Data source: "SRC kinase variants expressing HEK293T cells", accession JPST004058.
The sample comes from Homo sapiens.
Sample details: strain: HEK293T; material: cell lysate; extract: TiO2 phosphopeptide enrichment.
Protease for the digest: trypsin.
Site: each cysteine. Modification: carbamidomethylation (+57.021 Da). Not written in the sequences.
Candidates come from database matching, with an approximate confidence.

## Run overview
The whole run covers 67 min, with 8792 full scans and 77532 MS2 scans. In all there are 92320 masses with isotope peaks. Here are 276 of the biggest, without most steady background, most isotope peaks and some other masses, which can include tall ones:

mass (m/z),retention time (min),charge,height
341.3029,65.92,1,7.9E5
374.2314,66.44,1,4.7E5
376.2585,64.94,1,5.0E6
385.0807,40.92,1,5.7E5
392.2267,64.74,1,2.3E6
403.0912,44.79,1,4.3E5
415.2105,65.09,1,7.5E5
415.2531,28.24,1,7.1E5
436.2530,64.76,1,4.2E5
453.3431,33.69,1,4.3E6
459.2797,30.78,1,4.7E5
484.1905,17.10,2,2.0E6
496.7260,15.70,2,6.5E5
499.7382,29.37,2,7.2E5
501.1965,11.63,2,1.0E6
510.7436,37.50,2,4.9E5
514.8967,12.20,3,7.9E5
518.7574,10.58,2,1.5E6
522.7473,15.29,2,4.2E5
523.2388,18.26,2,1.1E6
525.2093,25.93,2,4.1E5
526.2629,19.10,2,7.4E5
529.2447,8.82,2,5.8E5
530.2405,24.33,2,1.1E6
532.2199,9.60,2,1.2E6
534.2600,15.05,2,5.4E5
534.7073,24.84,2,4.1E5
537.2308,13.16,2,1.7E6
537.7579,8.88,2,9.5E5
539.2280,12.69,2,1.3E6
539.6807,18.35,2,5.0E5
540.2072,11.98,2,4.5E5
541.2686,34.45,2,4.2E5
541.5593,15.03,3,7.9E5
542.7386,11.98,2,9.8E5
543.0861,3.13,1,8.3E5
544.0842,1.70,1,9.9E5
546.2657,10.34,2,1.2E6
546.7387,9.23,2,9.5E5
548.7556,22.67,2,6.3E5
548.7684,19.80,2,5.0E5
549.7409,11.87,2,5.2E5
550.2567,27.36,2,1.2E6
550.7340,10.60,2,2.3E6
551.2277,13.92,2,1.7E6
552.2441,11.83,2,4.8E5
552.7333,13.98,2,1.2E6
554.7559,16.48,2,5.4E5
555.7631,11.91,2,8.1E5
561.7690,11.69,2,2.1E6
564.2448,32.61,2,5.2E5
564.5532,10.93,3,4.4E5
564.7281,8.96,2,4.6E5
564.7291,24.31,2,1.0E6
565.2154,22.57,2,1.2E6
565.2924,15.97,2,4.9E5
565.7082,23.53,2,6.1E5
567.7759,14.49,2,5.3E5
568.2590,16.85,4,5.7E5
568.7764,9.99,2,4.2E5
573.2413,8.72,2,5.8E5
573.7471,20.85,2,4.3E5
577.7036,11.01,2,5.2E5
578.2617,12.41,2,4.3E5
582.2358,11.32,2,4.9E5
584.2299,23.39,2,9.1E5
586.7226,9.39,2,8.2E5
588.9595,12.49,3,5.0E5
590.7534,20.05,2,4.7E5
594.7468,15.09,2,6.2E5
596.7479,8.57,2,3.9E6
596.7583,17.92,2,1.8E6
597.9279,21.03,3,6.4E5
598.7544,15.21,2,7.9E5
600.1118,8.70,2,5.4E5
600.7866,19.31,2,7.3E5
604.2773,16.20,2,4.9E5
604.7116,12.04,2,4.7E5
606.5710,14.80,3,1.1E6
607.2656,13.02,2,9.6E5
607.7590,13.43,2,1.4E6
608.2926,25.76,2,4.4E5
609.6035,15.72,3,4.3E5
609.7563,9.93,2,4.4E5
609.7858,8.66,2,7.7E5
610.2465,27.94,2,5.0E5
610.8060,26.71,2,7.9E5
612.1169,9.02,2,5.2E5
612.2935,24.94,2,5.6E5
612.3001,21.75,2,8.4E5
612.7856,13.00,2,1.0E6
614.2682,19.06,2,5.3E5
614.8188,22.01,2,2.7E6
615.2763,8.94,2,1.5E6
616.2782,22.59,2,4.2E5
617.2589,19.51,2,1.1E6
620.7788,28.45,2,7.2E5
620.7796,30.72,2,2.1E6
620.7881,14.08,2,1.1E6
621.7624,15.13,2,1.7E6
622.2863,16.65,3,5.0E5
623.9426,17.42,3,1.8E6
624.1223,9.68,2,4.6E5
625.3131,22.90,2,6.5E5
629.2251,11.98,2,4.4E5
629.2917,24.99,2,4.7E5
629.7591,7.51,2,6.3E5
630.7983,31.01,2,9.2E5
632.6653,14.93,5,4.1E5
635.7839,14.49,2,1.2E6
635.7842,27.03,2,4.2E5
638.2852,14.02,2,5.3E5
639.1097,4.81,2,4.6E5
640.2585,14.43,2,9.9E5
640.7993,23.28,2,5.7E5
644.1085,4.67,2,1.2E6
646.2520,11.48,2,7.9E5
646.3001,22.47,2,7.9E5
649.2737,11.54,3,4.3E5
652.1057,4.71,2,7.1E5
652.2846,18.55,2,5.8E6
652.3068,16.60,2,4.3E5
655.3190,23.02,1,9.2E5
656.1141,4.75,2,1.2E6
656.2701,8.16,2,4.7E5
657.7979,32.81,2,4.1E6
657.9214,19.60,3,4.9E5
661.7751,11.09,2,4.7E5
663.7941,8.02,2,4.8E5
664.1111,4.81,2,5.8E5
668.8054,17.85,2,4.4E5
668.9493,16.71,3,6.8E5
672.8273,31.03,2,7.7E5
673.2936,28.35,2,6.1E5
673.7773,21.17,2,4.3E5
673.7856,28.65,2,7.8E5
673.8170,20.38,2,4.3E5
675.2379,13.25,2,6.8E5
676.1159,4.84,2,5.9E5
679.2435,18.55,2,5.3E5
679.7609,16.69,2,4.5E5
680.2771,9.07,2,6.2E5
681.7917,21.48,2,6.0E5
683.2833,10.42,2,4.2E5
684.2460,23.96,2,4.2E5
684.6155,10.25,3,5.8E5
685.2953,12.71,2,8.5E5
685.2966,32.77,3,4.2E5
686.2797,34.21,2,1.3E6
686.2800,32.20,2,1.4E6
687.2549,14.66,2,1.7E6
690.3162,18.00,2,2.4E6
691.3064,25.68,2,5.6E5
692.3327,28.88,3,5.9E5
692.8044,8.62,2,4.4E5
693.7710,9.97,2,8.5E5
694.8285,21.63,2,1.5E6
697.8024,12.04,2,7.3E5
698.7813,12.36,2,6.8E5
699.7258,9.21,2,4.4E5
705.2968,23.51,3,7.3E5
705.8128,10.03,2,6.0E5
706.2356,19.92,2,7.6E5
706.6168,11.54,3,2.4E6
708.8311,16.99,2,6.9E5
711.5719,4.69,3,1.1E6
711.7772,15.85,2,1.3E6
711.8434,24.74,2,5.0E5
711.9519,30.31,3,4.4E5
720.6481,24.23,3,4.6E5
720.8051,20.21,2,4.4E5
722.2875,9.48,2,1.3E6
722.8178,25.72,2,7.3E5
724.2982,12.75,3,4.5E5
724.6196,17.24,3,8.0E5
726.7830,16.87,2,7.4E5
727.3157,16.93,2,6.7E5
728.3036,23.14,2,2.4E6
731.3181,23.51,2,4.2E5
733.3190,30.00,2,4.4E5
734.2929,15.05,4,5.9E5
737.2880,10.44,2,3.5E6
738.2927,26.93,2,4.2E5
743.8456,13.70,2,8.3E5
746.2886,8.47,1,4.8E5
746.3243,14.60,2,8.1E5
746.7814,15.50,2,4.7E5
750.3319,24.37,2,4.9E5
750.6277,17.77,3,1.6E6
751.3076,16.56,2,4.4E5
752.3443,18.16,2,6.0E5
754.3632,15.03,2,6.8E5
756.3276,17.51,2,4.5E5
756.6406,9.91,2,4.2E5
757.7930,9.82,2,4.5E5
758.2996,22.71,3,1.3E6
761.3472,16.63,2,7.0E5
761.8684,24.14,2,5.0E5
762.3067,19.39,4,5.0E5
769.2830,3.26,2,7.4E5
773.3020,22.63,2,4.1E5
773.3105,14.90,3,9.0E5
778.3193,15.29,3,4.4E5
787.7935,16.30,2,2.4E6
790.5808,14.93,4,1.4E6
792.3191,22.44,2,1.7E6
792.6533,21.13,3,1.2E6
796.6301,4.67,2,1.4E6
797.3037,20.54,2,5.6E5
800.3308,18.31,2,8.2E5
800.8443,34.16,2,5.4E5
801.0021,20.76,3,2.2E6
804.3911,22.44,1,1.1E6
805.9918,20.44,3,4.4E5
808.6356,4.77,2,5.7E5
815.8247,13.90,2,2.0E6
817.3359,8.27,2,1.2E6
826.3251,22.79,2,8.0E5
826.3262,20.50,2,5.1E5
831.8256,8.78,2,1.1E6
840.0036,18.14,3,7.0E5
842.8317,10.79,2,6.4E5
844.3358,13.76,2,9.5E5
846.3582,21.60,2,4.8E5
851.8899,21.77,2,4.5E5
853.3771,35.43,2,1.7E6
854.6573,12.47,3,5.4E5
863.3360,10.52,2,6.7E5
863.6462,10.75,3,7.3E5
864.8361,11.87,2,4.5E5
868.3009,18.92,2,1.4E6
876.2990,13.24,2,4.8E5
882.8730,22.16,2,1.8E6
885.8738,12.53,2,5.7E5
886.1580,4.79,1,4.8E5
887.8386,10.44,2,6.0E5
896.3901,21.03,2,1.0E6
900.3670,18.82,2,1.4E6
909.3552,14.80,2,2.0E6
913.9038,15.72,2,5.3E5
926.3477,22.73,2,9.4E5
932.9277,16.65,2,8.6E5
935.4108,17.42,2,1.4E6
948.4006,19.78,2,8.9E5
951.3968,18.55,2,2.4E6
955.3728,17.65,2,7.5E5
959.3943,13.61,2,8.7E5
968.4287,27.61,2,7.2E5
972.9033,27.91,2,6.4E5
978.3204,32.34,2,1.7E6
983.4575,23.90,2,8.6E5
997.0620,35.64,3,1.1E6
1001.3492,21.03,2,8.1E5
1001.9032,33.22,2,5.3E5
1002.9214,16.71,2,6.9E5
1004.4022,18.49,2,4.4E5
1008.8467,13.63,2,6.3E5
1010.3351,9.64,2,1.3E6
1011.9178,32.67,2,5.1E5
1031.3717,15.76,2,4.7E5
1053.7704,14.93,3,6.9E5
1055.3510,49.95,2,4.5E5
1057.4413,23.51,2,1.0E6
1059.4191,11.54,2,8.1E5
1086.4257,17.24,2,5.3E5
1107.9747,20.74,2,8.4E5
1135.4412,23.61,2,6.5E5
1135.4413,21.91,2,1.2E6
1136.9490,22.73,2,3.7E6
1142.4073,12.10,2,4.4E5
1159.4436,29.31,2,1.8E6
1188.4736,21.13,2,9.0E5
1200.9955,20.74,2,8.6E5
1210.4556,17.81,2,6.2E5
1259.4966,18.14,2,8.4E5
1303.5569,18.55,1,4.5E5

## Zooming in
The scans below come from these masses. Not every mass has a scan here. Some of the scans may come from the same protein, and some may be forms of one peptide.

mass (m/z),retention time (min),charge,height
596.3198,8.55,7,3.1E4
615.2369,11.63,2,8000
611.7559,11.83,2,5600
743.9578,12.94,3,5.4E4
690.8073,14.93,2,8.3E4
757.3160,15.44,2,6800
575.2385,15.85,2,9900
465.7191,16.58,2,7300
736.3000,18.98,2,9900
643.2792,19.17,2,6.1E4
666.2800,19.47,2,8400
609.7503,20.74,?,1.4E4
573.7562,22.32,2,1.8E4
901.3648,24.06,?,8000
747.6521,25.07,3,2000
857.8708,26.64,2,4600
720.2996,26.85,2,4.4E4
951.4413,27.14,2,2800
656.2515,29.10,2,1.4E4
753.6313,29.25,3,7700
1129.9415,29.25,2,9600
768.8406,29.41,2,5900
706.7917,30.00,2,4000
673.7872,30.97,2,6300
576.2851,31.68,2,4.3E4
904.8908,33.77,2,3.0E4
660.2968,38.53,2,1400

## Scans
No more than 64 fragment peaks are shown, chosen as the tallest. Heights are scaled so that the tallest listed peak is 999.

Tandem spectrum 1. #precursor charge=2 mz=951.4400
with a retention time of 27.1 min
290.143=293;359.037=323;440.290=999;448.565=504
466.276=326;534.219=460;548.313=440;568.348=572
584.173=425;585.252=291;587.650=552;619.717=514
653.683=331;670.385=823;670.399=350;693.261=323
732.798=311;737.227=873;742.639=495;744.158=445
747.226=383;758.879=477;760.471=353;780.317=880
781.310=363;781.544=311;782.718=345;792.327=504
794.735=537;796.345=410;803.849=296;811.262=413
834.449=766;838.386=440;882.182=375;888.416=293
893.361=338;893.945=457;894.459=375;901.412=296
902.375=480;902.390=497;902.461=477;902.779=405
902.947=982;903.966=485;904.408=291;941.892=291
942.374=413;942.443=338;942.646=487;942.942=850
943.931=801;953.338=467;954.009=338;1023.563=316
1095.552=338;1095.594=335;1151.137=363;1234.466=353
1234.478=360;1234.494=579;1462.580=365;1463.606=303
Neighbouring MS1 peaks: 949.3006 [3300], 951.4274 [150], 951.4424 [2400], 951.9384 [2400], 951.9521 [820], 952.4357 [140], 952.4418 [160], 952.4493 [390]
Rank 1: NILVQTPESES(ph)PQSHR (40%); alternatively NILVQTPESESPQS(ph)HR (10%)
Annotated peaks (top candidate): b4 at 440.290; precursor-NH3(2+) at 942.942; b5 at 568.348; precursor-H3PO4(2+) at 902.461; y12 at 1462.580; precursor-H2O(2+) at 942.443

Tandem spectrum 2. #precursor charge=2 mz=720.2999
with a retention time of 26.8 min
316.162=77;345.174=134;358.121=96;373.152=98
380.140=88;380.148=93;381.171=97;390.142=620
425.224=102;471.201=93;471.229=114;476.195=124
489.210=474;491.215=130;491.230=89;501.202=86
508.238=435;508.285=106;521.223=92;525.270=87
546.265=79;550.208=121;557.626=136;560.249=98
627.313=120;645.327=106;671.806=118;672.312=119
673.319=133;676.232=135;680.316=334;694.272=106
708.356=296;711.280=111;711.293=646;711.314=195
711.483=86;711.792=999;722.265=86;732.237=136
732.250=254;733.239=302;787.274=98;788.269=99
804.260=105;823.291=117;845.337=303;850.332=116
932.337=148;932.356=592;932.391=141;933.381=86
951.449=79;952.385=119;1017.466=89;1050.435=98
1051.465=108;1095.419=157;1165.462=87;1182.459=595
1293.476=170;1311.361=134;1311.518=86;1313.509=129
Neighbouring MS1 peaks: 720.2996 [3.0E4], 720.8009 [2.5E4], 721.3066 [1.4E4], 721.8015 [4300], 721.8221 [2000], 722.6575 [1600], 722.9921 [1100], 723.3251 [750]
Rank 1: KESYSIY(ph)VY(ph)K (99%)
Annotated peaks: precursor-NH3(2+) at 711.792; precursor-H2O(2+) at 711.293; y2 at 390.142; y8 at 1182.459; y6 at 932.356; y3 at 489.210; b4 at 508.238; b6 at 708.356; b9 at 1293.476; y7 at 1095.419; y4 at 732.237; b3 at 345.174; b4-NH3 at 491.215; b7(2+) at 476.195; y3-H2O at 471.201; b7-H2O at 933.381

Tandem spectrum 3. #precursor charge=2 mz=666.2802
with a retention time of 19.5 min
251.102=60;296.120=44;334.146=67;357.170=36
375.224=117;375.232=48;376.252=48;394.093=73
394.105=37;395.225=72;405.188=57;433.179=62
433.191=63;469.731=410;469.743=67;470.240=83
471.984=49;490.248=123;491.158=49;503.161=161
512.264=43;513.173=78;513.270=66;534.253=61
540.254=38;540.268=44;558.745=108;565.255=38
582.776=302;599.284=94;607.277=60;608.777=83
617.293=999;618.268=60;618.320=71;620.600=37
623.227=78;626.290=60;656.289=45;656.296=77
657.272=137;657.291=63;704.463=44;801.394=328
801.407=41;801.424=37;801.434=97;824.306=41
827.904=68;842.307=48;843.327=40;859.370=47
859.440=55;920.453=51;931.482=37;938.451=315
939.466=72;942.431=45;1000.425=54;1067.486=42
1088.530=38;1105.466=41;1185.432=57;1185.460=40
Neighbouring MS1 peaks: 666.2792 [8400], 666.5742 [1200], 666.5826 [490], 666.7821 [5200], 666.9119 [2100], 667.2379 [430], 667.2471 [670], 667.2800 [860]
Rank 1: S(ph)PEHPVDDIDK (99%)
Annotated peaks: precursor-H3PO4(2+) at 617.293; y8(2+) at 469.731; y7 at 801.394; y8 at 938.451; y10(2+) at 582.776; precursor-H2O(2+) at 657.272; y4 at 490.248; y3 at 375.224; b4-H3PO4 at 433.179; y9(2+) at 534.253; b10 at 1185.432; y8-H2O at 920.453; b7 at 842.307; b8-H3PO4 at 859.370; internal PVDDI at 540.268; b3-H3PO4 at 296.120; y9 at 1067.486; b7-H2O at 824.306; b3 at 394.105

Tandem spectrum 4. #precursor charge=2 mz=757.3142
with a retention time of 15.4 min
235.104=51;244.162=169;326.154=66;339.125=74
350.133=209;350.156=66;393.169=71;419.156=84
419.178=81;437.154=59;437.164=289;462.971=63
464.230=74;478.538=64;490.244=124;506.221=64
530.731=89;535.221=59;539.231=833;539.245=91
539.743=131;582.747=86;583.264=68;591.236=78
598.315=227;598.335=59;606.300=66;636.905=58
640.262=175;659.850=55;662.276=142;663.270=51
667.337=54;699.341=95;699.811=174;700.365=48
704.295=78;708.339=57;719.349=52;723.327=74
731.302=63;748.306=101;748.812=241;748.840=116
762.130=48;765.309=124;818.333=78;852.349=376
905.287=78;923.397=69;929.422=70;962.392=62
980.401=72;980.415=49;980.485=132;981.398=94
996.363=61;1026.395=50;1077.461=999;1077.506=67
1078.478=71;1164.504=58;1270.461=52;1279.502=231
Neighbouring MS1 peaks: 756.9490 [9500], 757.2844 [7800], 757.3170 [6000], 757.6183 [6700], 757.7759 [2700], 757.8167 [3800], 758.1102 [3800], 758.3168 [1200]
Rank 1: YADSPGASS(ph)PEQPK (99%)
Annotated peaks: y10 at 1077.461; y10(2+) at 539.231; y7 at 852.349; b4 at 437.164; precursor-NH3(2+) at 748.812; y12 at 1279.502; y5 at 598.315; b3 at 350.133; y12(2+) at 640.262; y2 at 244.162; b7 at 662.276; y10-H3PO4(2+) at 490.244; y6 at 765.309; precursor-H2O(2+) at 748.306; y10-NH3(2+) at 530.731; y11(2+) at 582.747; b4-H2O at 419.156; b6 at 591.236; b9-H3PO4 at 818.333; y8 at 923.397; b8-H2O at 731.302; y9-H2O at 962.392; y11 at 1164.504; precursor-H3PO4(2+) at 708.339; y6-H3PO4 at 667.337; b12 at 1270.461; b2 at 235.104; y9 at 980.415

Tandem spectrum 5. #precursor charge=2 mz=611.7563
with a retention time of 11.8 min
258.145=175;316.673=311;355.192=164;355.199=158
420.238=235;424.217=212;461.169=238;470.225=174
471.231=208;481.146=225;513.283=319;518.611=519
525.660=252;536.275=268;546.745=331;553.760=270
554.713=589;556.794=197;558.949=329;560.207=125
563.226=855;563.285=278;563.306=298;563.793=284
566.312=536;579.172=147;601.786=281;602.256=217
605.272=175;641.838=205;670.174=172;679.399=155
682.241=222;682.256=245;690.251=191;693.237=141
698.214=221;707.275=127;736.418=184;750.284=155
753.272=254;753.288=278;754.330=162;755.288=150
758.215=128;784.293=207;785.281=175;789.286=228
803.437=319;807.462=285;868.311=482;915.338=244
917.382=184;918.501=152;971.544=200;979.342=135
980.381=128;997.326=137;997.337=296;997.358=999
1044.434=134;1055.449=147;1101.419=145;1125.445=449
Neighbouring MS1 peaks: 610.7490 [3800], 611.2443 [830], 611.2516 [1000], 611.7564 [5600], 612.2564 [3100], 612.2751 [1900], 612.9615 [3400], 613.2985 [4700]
Rank 1: PKEDAY(ph)EYK (85%); alternatively PKEDAYEY(ph)K (15%)
Annotated peaks (top candidate): y7 at 997.358; y8(2+) at 563.226; y8-NH3(2+) at 554.713; y6 at 868.311; y8 at 1125.445; y5 at 753.288; y4 at 682.241; b6 at 784.293; b4 at 470.225; b3 at 355.199; y7-H2O at 979.342

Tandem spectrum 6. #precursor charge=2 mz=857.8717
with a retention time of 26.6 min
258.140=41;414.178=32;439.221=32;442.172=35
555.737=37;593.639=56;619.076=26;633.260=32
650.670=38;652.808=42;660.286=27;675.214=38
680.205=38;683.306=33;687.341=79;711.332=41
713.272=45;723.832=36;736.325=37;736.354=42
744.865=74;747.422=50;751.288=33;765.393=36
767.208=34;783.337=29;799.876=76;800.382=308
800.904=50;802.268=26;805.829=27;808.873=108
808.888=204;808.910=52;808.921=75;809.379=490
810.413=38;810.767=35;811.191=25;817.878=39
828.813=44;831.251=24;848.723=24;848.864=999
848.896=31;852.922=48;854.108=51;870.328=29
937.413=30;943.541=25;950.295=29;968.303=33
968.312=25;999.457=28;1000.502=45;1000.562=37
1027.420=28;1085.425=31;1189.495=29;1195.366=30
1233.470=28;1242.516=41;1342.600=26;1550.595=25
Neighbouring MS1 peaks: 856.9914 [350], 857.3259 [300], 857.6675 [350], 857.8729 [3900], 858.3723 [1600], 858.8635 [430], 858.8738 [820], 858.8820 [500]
Rank 1: ENSFS(ph)ADHVTTAVEK (45%); alternatively ENS(ph)FSADHVTTAVEK (45%)
Annotated peaks (top candidate): precursor-H2O(2+) at 848.864; precursor-H3PO4(2+) at 808.888; y13-H3PO4(2+) at 687.341; y7 at 747.422; b12-H3PO4 at 1242.516; y2-H2O at 258.140; y13(2+) at 736.325; b8-H3PO4 at 870.328; b8-H2O at 950.295; b14-H2O at 1550.595; b8 at 968.312; b7 at 831.251

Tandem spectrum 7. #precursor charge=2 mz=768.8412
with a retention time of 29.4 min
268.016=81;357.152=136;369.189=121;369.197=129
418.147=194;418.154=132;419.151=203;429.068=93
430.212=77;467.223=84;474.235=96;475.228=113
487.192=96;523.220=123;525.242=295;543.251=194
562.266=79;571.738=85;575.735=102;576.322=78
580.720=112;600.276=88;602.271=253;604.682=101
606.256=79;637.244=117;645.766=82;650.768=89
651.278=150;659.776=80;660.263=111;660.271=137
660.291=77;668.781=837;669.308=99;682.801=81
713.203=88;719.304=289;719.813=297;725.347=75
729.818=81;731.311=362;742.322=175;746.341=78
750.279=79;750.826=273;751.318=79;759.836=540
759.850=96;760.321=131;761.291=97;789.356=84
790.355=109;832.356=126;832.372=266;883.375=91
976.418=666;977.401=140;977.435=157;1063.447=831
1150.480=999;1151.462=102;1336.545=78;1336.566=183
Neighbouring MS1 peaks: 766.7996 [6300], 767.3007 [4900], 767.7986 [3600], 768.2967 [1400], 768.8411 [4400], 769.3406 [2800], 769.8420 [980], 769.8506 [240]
Rank 1: VTWSSGSTEAIY(ph)R (99%)
Annotated peaks: y10 at 1150.480; y11(2+) at 668.781; y9 at 1063.447; y8 at 976.418; precursor-H2O(2+) at 759.836; y5 at 731.311; y12(2+) at 719.304; y4 at 602.271; y2 at 418.147; b5-H2O at 543.251; y11 at 1336.566; y11-NH3(2+) at 660.271; precursor-NH3(2+) at 760.321; y6 at 832.356; y9-H2O(2+) at 523.220; b3-H2O at 369.189; y10(2+) at 575.735; b4 at 474.235; b6-H2O at 600.276; y11-H2O(2+) at 659.776

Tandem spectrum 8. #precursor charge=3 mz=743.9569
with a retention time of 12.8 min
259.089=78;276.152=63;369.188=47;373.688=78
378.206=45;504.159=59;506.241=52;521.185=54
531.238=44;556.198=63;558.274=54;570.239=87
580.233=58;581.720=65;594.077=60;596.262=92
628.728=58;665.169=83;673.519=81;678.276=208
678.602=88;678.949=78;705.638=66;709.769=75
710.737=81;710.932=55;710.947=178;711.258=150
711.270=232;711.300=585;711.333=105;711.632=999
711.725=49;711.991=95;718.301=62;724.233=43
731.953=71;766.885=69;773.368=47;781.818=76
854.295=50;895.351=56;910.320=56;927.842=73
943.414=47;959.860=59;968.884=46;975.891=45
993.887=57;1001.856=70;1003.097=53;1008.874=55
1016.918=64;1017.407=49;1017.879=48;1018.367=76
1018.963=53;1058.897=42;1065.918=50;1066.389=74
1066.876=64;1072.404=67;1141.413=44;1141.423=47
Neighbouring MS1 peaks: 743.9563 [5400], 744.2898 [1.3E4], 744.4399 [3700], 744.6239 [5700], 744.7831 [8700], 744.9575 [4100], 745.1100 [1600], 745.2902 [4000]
Rank 1: VPDEEENEES(ph)DNEKETEK (80%); alternatively VPDEEENEESDNEKET(ph)EK (10%)
Annotated peaks (top candidate): precursor-H3PO4(3+) M+1 at 711.632; precursor-H3PO4(3+) at 711.300; b5 at 570.239; y6-NH3(2+) at 373.688; y13-H3PO4(2+) at 781.818; y17-H3PO4(2+) at 1016.918; y2 at 276.152; y15(2+) at 959.860; y9(2+) at 580.233; y14(2+) at 895.351; y17(3+) at 710.932; y16-NH3(2+) at 1008.874; y4 at 506.241; b14-NH3(2+) at 854.295; y17(2+) at 1065.918; y9-H2O at 1141.423; y9-H3PO4(2+) at 531.238

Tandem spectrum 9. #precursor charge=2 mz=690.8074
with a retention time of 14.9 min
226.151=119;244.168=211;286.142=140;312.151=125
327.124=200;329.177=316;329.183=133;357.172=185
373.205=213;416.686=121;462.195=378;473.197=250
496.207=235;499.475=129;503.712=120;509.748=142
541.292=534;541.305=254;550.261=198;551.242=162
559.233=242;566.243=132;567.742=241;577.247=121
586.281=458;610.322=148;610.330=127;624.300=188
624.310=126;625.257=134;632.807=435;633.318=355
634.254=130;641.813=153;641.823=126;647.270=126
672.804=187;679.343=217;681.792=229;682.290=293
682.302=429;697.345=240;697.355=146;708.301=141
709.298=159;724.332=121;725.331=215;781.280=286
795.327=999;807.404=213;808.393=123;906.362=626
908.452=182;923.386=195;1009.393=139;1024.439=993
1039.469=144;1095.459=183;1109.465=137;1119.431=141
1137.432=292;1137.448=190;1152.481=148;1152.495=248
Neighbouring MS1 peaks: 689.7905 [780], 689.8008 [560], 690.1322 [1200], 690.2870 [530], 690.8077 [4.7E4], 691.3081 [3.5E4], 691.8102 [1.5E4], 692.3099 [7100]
Rank 1: IDGATQSS(ph)PAEPK (99%)
Annotated peaks: y7 at 795.327; y9 at 1024.439; y8-NH3 at 906.362; y5 at 541.292; b6 at 586.281; y8(2+) at 462.195; precursor-NH3(2+) at 682.290; y11 at 1152.495; y11-H2O(2+) at 567.742; precursor-H2O(2+) at 681.792; y3 at 373.205; y2 at 244.168; y8 at 923.386; b11 at 1137.448; b4 at 357.172; y10 at 1095.459; precursor-H3PO4(2+) at 641.813; y6-H3PO4 at 610.322; y7-H3PO4 at 697.355; b11-H3PO4 at 1039.469; y6 at 708.301; b11-H2O at 1119.431; b3 at 286.142; y12-H2O(2+) at 625.257; a4 at 329.183; y12(2+) at 634.254; y9-H2O(2+) at 503.712

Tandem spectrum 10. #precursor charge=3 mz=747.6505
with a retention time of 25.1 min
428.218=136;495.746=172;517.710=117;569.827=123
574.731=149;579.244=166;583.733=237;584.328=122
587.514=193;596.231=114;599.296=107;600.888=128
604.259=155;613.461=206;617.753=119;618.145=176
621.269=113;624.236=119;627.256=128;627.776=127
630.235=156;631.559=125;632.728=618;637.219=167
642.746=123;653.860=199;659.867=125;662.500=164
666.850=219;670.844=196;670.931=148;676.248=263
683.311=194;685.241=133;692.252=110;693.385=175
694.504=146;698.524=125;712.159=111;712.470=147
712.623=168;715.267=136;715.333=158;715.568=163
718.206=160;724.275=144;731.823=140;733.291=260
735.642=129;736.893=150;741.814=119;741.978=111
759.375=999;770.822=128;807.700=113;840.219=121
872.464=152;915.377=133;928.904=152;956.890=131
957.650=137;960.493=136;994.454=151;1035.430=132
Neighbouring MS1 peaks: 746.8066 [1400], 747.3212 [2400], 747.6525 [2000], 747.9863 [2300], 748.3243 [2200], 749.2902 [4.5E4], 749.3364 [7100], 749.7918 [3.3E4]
Rank 1: SSGGSEHSTEGS(ph)VSLGDGQLNR (15%); alternatively S(ph)SGGSEHSTEGSVSLGDGQLNR (10%); alternatively SSGGS(ph)EHSTEGSVSLGDGQLNR (10%); alternatively SS(ph)GGSEHSTEGSVSLGDGQLNR (10%)
Annotated peaks (top candidate): y7 at 759.375; b13-H2O(2+) at 632.728; b14-H2O(2+) at 676.248; y8 at 872.464; y8-NH3(2+) at 428.218; b14(2+) at 685.241; b7-H2O at 624.236; precursor-NH3(3+) at 741.978

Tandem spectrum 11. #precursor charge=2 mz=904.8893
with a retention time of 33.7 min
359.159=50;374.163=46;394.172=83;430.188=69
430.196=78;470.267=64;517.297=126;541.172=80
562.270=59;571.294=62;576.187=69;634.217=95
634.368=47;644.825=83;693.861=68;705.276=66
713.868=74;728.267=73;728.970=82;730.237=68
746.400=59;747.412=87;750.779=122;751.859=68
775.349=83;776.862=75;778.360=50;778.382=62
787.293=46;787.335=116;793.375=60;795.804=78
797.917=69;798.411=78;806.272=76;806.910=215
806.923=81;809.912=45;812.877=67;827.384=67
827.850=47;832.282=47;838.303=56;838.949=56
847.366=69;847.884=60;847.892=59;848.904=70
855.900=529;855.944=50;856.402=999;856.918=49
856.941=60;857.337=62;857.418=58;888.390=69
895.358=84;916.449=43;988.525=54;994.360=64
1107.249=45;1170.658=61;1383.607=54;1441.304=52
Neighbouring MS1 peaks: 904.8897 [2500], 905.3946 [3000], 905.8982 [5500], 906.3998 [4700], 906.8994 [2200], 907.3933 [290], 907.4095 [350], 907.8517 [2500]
Rank 1: SASQS(ph)S(ph)LDKLDQELK (50%); alternatively SAS(ph)QSS(ph)LDKLDQELK (10%); alternatively S(ph)AS(ph)QSSLDKLDQELK (10%); alternatively S(ph)ASQSS(ph)LDKLDQELK (5%)
Annotated peaks (top candidate): precursor-H3PO4(2+) M+1 at 856.402; precursor-H3PO4(2+) at 855.900; y4 at 517.297; b5 at 541.172; y13-H3PO4(2+) at 776.862; y10-H3PO4 at 1170.658; b8-H3PO4 at 838.303; y8 at 988.525; b4 at 374.163

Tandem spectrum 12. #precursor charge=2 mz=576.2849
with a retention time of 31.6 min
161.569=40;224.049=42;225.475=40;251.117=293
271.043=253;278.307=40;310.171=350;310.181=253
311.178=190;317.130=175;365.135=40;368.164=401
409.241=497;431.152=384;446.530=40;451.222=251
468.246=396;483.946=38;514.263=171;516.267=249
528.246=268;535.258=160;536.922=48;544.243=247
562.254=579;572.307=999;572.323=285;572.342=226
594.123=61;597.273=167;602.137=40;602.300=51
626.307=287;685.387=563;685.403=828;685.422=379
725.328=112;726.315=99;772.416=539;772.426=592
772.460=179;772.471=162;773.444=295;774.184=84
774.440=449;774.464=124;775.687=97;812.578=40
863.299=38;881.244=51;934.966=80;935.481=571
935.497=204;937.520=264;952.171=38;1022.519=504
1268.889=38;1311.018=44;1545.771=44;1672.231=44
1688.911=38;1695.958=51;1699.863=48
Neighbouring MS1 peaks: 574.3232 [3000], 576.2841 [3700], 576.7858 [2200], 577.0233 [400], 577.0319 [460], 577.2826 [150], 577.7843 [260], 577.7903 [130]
Rank 1: ESYSIYVYK (99%)
Annotated peaks: y4 at 572.307; y6 at 772.426; b5-H2O at 562.254; y7 at 935.481; y5 at 685.387; y8 at 1022.519; y3 at 409.241; y7(2+) at 468.246; y2 at 310.181; b6-H2O at 725.328

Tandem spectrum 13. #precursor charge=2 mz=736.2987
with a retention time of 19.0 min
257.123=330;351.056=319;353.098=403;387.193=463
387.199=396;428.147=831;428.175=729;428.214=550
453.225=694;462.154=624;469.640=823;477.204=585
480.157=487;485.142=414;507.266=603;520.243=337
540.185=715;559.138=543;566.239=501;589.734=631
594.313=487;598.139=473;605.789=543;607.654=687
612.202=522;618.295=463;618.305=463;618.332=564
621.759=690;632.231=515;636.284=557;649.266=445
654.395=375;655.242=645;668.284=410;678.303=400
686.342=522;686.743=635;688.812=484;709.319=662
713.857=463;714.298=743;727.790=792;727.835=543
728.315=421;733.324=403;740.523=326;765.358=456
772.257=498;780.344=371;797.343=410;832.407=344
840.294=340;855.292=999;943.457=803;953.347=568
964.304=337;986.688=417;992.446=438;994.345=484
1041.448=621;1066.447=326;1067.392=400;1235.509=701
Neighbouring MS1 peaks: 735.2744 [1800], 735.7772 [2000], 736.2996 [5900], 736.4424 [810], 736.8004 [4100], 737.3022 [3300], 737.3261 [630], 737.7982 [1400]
Rank 1: HVY(ph)CVDVNEEK (90%)
Annotated peaks: precursor-NH3(2+) at 727.790; b3-H2O at 462.154; b7 at 953.347; b3 at 480.157; y3-H2O at 387.193; y5 at 618.305; y8 at 992.446; y6 at 733.324; b8 at 1067.392; y7 at 832.407

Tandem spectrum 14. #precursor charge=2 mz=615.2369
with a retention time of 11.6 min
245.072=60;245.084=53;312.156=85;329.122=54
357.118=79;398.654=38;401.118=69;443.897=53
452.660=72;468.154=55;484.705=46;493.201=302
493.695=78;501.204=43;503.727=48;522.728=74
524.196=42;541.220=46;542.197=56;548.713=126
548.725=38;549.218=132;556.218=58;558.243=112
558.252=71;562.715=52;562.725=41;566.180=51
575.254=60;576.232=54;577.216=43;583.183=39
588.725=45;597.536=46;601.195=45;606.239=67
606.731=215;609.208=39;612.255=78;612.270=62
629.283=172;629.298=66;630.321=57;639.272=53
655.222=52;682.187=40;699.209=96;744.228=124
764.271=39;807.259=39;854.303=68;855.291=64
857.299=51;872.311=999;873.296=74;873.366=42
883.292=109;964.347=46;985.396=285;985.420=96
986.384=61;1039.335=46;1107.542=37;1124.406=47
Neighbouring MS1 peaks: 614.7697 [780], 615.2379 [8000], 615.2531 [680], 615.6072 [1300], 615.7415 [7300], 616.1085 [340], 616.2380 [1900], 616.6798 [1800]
Rank 1: DEIY(ph)ANCHK (99%)
Annotated peaks: y6 at 872.311; y7(2+) at 493.201; y7 at 985.396; y5 at 629.283; y8-H2O(2+) M+1 at 549.218; y8-H2O(2+) at 548.713; y4 at 558.243; internal IY(ph) at 357.118; y5-NH3 at 612.255; y6-NH3 at 855.291; internal IY(ph)AN at 542.197; y4-NH3 at 541.220; b4 at 601.195; b4-H2O at 583.183

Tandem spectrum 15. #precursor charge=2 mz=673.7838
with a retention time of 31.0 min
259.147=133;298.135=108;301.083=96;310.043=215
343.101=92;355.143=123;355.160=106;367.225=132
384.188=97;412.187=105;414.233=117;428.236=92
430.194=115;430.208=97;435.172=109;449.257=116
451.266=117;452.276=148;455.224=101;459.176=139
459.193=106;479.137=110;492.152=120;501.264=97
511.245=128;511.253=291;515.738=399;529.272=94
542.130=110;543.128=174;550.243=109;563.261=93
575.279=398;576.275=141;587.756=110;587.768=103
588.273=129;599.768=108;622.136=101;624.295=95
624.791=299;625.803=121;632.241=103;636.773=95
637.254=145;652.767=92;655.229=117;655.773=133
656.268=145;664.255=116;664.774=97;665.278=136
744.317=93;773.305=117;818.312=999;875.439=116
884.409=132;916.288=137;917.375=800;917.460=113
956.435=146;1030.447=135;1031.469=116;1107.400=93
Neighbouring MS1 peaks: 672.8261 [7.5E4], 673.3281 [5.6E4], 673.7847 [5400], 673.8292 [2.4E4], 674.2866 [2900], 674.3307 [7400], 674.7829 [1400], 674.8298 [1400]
Rank 1: GDGSIVY(ph)LDGDR (90%)
Annotated peaks: y6 at 818.312; y7 at 917.375; y8(2+) at 515.738; y5 at 575.279; precursor-H3PO4(2+) at 624.791; b6-H2O at 511.253; precursor-NH3(2+) at 665.278; y8 at 1030.447; b5 at 430.194; y10(2+) at 587.756; y9-H2O(2+) at 550.243; y7(2+) at 459.193; b5-H2O at 412.187; precursor-H2O(2+) at 664.774; a6 at 501.264; y11-NH3(2+) at 636.773; b6 at 529.272

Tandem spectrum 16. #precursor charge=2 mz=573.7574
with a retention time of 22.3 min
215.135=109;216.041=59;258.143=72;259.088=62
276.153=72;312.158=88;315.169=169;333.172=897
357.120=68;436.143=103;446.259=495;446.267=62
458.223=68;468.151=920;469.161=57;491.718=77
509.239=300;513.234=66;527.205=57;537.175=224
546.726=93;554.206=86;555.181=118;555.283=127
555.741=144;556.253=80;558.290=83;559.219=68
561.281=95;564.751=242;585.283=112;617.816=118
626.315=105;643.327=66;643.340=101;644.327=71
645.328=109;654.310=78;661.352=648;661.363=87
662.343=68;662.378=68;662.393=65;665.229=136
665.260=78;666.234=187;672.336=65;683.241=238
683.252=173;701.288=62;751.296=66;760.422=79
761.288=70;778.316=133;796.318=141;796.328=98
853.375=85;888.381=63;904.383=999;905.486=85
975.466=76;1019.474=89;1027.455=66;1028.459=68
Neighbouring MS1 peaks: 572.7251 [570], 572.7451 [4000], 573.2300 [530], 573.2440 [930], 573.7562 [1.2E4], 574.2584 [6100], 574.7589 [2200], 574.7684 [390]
Rank 1: ELY(ph)SQLGEK (99%)
Annotated peaks: y7 at 904.383; b3-H2O at 468.151; y3 at 333.172; y6 at 661.352; y4 at 446.259; y8(2+) at 509.239; precursor-H2O(2+) at 564.751; b5-H2O at 683.241; y3-H2O at 315.169; b4-H2O at 555.181; a2 at 215.135; y6-H2O at 643.340; b6-H2O at 796.328; y2-H2O at 258.143; y2 at 276.153; y6-NH3 at 644.327; internal LY(ph) at 357.120; immonium Y(ph) at 216.041

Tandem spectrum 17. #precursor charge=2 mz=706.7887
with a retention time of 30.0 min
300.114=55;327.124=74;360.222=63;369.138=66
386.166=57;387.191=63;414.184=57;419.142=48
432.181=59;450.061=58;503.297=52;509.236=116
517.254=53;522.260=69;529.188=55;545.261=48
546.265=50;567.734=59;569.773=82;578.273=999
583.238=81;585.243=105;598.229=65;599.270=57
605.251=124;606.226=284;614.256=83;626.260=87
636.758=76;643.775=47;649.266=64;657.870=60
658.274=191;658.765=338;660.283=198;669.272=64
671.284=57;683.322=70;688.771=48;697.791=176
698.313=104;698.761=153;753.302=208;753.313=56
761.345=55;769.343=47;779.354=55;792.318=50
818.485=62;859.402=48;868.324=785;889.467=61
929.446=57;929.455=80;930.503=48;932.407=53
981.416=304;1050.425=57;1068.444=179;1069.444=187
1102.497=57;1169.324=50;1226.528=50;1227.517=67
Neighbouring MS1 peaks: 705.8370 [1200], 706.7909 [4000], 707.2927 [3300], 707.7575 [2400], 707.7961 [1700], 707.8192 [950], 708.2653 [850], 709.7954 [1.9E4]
Rank 1: ADGTSLDFSTY(ph)R (99%)
Annotated peaks: y6 at 868.324; y7 at 981.416; y4 at 606.226; y5 at 753.302; b7 at 660.283; y8 M+1 at 1069.444; y8 at 1068.444; precursor-H2O(2+) at 697.791; y10-NH3(2+) at 605.251; y9(2+) at 585.243; b4-H2O at 327.124; b5 at 432.181; y8-H2O at 1050.425; y11(2+) at 671.284; y10 at 1226.528; b6 at 545.261

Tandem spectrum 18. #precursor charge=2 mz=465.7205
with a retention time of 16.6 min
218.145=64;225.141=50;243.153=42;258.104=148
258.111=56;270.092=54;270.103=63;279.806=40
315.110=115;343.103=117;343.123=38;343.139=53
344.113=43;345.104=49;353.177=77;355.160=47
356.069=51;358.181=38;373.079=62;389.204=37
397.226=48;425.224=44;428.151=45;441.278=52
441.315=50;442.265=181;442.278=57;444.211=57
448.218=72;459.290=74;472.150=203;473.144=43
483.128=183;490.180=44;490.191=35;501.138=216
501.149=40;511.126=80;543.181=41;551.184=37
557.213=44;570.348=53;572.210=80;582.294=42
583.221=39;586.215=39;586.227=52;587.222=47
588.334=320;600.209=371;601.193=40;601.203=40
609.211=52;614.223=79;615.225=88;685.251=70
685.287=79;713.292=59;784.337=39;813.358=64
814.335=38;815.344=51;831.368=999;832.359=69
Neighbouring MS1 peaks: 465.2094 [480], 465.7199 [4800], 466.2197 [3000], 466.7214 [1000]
Rank 1: VY(ph)EQLAK (99%)
Annotated peaks: y6 at 831.368; b4 at 600.209; y5 at 588.334; internal Y(ph)EQ at 501.138; b3 at 472.150; internal Y(ph)EQ-H2O at 483.128; y4-NH3 at 442.265; b2 at 343.103; a2 at 315.110; a4 at 572.210; internal Y(ph)EQL at 614.223; y4 at 459.290; y6-H2O at 813.358; internal Y(ph)E at 373.079; b5 at 713.292; internal EQ at 258.111; b6 at 784.337; y6-NH3 at 814.335

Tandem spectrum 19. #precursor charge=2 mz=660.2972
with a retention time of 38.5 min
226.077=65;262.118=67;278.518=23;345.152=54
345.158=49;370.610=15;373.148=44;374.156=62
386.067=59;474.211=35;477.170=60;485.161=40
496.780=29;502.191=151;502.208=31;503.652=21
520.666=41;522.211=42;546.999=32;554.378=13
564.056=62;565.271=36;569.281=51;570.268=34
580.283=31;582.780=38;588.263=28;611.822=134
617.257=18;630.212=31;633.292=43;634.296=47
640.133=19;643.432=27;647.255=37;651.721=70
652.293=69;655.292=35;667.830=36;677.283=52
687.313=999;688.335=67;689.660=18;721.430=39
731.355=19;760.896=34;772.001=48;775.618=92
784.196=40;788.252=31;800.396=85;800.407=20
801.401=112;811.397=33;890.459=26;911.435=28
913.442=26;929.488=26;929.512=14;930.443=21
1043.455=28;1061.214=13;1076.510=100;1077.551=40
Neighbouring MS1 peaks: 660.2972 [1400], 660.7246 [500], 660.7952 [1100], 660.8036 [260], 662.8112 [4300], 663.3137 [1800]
Rank 1: ENFEIPIY(ph)SK (85%)
Annotated peaks: y5 at 687.313; b4-H2O at 502.191; y8 at 1076.510; y6 at 800.396; b3-H2O at 373.148; b5 at 633.292; y7-H2O at 911.435

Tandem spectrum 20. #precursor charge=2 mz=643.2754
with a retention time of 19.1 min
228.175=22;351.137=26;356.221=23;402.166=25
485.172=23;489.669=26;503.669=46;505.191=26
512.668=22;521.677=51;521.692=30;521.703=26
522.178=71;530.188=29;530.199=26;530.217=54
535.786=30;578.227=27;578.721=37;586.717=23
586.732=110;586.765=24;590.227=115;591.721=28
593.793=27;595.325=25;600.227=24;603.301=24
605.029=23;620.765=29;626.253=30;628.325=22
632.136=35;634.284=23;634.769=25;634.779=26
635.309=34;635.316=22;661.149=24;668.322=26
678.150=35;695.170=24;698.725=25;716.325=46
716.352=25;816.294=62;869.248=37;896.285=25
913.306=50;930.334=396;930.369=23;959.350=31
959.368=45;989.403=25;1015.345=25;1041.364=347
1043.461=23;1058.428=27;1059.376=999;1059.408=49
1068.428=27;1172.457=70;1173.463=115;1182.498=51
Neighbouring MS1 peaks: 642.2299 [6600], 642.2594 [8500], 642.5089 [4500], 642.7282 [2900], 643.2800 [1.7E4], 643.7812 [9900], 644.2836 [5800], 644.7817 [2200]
Rank 1: IIET(ph)PPHRY(ph) (50%)
Annotated peaks: y7 at 1059.376; y6 at 930.334; y7-H2O at 1041.364; y8(2+) at 586.732; y8 at 1172.457; y7-NH3(2+) at 521.677; y6-NH3 at 913.306; y7(2+) at 530.188; y8-NH3(2+) at 578.227; precursor-NH3(2+) at 634.769; b5 at 634.284; b3 at 356.221

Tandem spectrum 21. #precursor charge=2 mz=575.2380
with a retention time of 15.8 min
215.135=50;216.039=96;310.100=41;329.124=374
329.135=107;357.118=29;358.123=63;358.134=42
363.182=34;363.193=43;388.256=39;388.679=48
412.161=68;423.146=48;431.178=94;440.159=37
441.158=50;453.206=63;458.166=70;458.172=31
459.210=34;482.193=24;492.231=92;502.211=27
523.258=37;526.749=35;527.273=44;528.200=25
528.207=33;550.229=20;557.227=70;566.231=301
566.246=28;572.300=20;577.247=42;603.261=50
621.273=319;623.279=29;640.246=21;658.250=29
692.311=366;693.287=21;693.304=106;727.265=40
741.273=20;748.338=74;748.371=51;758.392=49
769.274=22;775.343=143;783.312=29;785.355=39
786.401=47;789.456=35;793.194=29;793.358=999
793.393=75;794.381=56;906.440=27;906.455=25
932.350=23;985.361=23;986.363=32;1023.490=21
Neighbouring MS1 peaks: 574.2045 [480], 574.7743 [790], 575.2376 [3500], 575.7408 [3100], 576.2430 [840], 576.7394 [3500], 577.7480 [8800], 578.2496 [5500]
Rank 1: Y(ph)LTAEETDK (99%)
Annotated peaks: y7 at 793.358; a2 at 329.124; y6 at 692.311; y5 at 621.273; precursor-H2O(2+) at 566.231; y7-H2O at 775.343; a1 at 216.039; internal TAEE at 431.178; y4 at 492.231; b3 at 458.166; y5-H2O at 603.261; y3 at 363.193; b3-H2O at 440.159; b5 at 658.250; b2 at 357.118; y8 at 906.440; b8-H2O at 985.361; b6-H2O at 769.274; b5-H2O at 640.246

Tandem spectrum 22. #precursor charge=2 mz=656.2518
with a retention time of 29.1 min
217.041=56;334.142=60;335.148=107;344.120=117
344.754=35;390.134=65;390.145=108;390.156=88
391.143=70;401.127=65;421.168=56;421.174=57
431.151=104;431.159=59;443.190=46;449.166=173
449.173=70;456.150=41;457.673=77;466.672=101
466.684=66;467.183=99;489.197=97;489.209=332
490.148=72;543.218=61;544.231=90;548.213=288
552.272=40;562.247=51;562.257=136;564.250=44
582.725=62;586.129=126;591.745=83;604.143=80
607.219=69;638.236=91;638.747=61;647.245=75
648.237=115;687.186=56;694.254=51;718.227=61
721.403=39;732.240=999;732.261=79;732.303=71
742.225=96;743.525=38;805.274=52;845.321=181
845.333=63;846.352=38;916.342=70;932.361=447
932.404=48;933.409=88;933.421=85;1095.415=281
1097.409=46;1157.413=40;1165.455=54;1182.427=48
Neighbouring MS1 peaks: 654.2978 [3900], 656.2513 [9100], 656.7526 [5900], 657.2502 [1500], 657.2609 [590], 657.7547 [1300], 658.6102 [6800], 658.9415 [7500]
Relative to scan 2, the neutral mass is about 128.10 Da lighter. Recurring here: scan 2's y2, y3, y4, y6 and y7.
Rank 1: ESYSIY(ph)VY(ph)K (99%)
Annotated peaks: y4 at 732.240; y6 at 932.361; y3 at 489.209; y7(2+) at 548.213; y7 at 1095.415; y5 at 845.321; b4-H2O at 449.166; y2 at 390.145; b4 at 467.183; y6-H2O(2+) at 457.673; precursor-H2O(2+) at 647.245; internal YSIY(ph) at 607.219; y6(2+) at 466.684; y8-H2O(2+) at 582.725; internal SIY(ph)V at 543.218; b6-H2O at 805.274; b5-H2O at 562.247

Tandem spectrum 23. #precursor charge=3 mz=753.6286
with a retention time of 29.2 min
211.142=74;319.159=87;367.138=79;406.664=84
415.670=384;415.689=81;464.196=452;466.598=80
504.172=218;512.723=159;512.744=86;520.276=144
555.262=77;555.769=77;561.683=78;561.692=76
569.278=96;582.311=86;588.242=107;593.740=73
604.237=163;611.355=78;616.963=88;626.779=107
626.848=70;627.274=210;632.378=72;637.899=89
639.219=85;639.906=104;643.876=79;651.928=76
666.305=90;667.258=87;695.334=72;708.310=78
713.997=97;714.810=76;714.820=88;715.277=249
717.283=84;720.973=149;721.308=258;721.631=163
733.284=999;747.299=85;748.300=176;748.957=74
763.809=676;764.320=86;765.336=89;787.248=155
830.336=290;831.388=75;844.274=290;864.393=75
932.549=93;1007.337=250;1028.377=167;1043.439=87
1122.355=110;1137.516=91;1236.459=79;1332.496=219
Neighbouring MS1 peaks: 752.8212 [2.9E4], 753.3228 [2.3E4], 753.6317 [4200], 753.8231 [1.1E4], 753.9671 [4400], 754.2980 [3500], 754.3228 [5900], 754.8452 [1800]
Rank 1: KNDMDEPPPLDYGS(ph)GEDDGK (90%); alternatively KNDMDEPPPLDY(ph)GSGEDDGK (10%)
Annotated peaks (top candidate): b6 at 733.284; y14(2+) at 763.809; b8(2+) at 464.196; b7(2+) at 415.670; b7 at 830.336; y8 at 844.274; precursor-H3PO4(3+) M+1 at 721.308; y9 at 1007.337; y13(2+) at 715.277; y12 at 1332.496; y9(2+) at 504.172; b18(2+) at 1028.377; b5 at 604.237; b9(2+) at 512.723; y7 at 787.248; precursor-H3PO4(3+) at 720.973; internal PPPLD at 520.276; y10 at 1122.355; b11(2+) at 626.779; b10 at 1137.516; y14-H3PO4(2+) at 714.820; y3 at 319.159; b7-H2O(2+) at 406.664; b6(2+) at 367.138; y10(2+) at 561.683; b12(2+) at 708.310; internal PL at 211.142

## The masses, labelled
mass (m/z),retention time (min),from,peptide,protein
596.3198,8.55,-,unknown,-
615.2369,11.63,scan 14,DEIY(ph)ANCHK,CUL7
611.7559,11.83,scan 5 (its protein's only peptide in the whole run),PKEDAY(ph)EYK (site uncertain),MPHOSPH10 (rests on one peptide)
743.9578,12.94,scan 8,VPDEEENEES(ph)DNEKETEK (site uncertain),TOP2A
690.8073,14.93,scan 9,IDGATQSS(ph)PAEPK,LRRFIP1
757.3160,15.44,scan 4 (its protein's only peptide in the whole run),YADSPGASS(ph)PEQPK,ELF1 (rests on one peptide)
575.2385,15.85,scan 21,Y(ph)LTAEETDK,NCOA5
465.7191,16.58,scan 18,VY(ph)EQLAK,UXT
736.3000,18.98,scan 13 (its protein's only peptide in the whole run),HVY(ph)CVDVNEEK,CEP350 (rests on one peptide)
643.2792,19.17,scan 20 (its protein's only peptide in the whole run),IIET(ph)PPHRY(ph) (uncertain),"CLSTN3, if the peptide is right (rests on one peptide)"
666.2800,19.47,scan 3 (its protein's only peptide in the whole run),S(ph)PEHPVDDIDK,BLTP2 (rests on one peptide)
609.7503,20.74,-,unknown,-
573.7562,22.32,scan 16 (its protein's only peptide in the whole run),ELY(ph)SQLGEK,NELFB (rests on one peptide)
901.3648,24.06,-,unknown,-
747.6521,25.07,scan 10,SSGGSEHSTEGS(ph)VSLGDGQLNR (only a guess),"LARP4, if the peptide is right"
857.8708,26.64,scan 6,ENSFS(ph)ADHVTTAVEK (site uncertain),MAP9
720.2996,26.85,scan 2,KESYSIY(ph)VY(ph)K,H2BC26 (or a close relative)
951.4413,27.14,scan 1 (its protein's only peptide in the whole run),NILVQTPESES(ph)PQSHR (only a guess),"TRIM9, if the peptide is right (rests on one peptide)"
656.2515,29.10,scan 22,ESYSIY(ph)VY(ph)K,H2BC26 (or a close relative)
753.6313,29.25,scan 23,KNDMDEPPPLDYGS(ph)GEDDGK (site uncertain),CHD3
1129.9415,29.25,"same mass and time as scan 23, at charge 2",KNDMDEPPPLDYGS(ph)GEDDGK (site uncertain),CHD3
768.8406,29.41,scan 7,VTWSSGSTEAIY(ph)R,SH3PXD2B
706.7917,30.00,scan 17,ADGTSLDFSTY(ph)R,KNL1
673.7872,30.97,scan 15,GDGSIVY(ph)LDGDR,VCPIP1
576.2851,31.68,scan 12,ESYSIYVYK,H2BC26 (or a close relative)
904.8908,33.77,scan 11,SASQS(ph)S(ph)LDKLDQELK (uncertain),"SPAG9, if the peptide is right"
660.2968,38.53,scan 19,ENFEIPIY(ph)SK,KNL1

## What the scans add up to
- Scans 2, 12 and 22: 2 peptides of Histone H2B type 3-B (H2BC26, Q8N257). These scans cover residues 35-44 of its 126 residues. Each could also come from a close relative.
- Scans 17 and 19: 2 peptides of Outer kinetochore KNL1 complex subunit KNL1 (KNL1, Q8NG31). These scans cover residues 263-272 and 1856-1867 of its 2342 residues.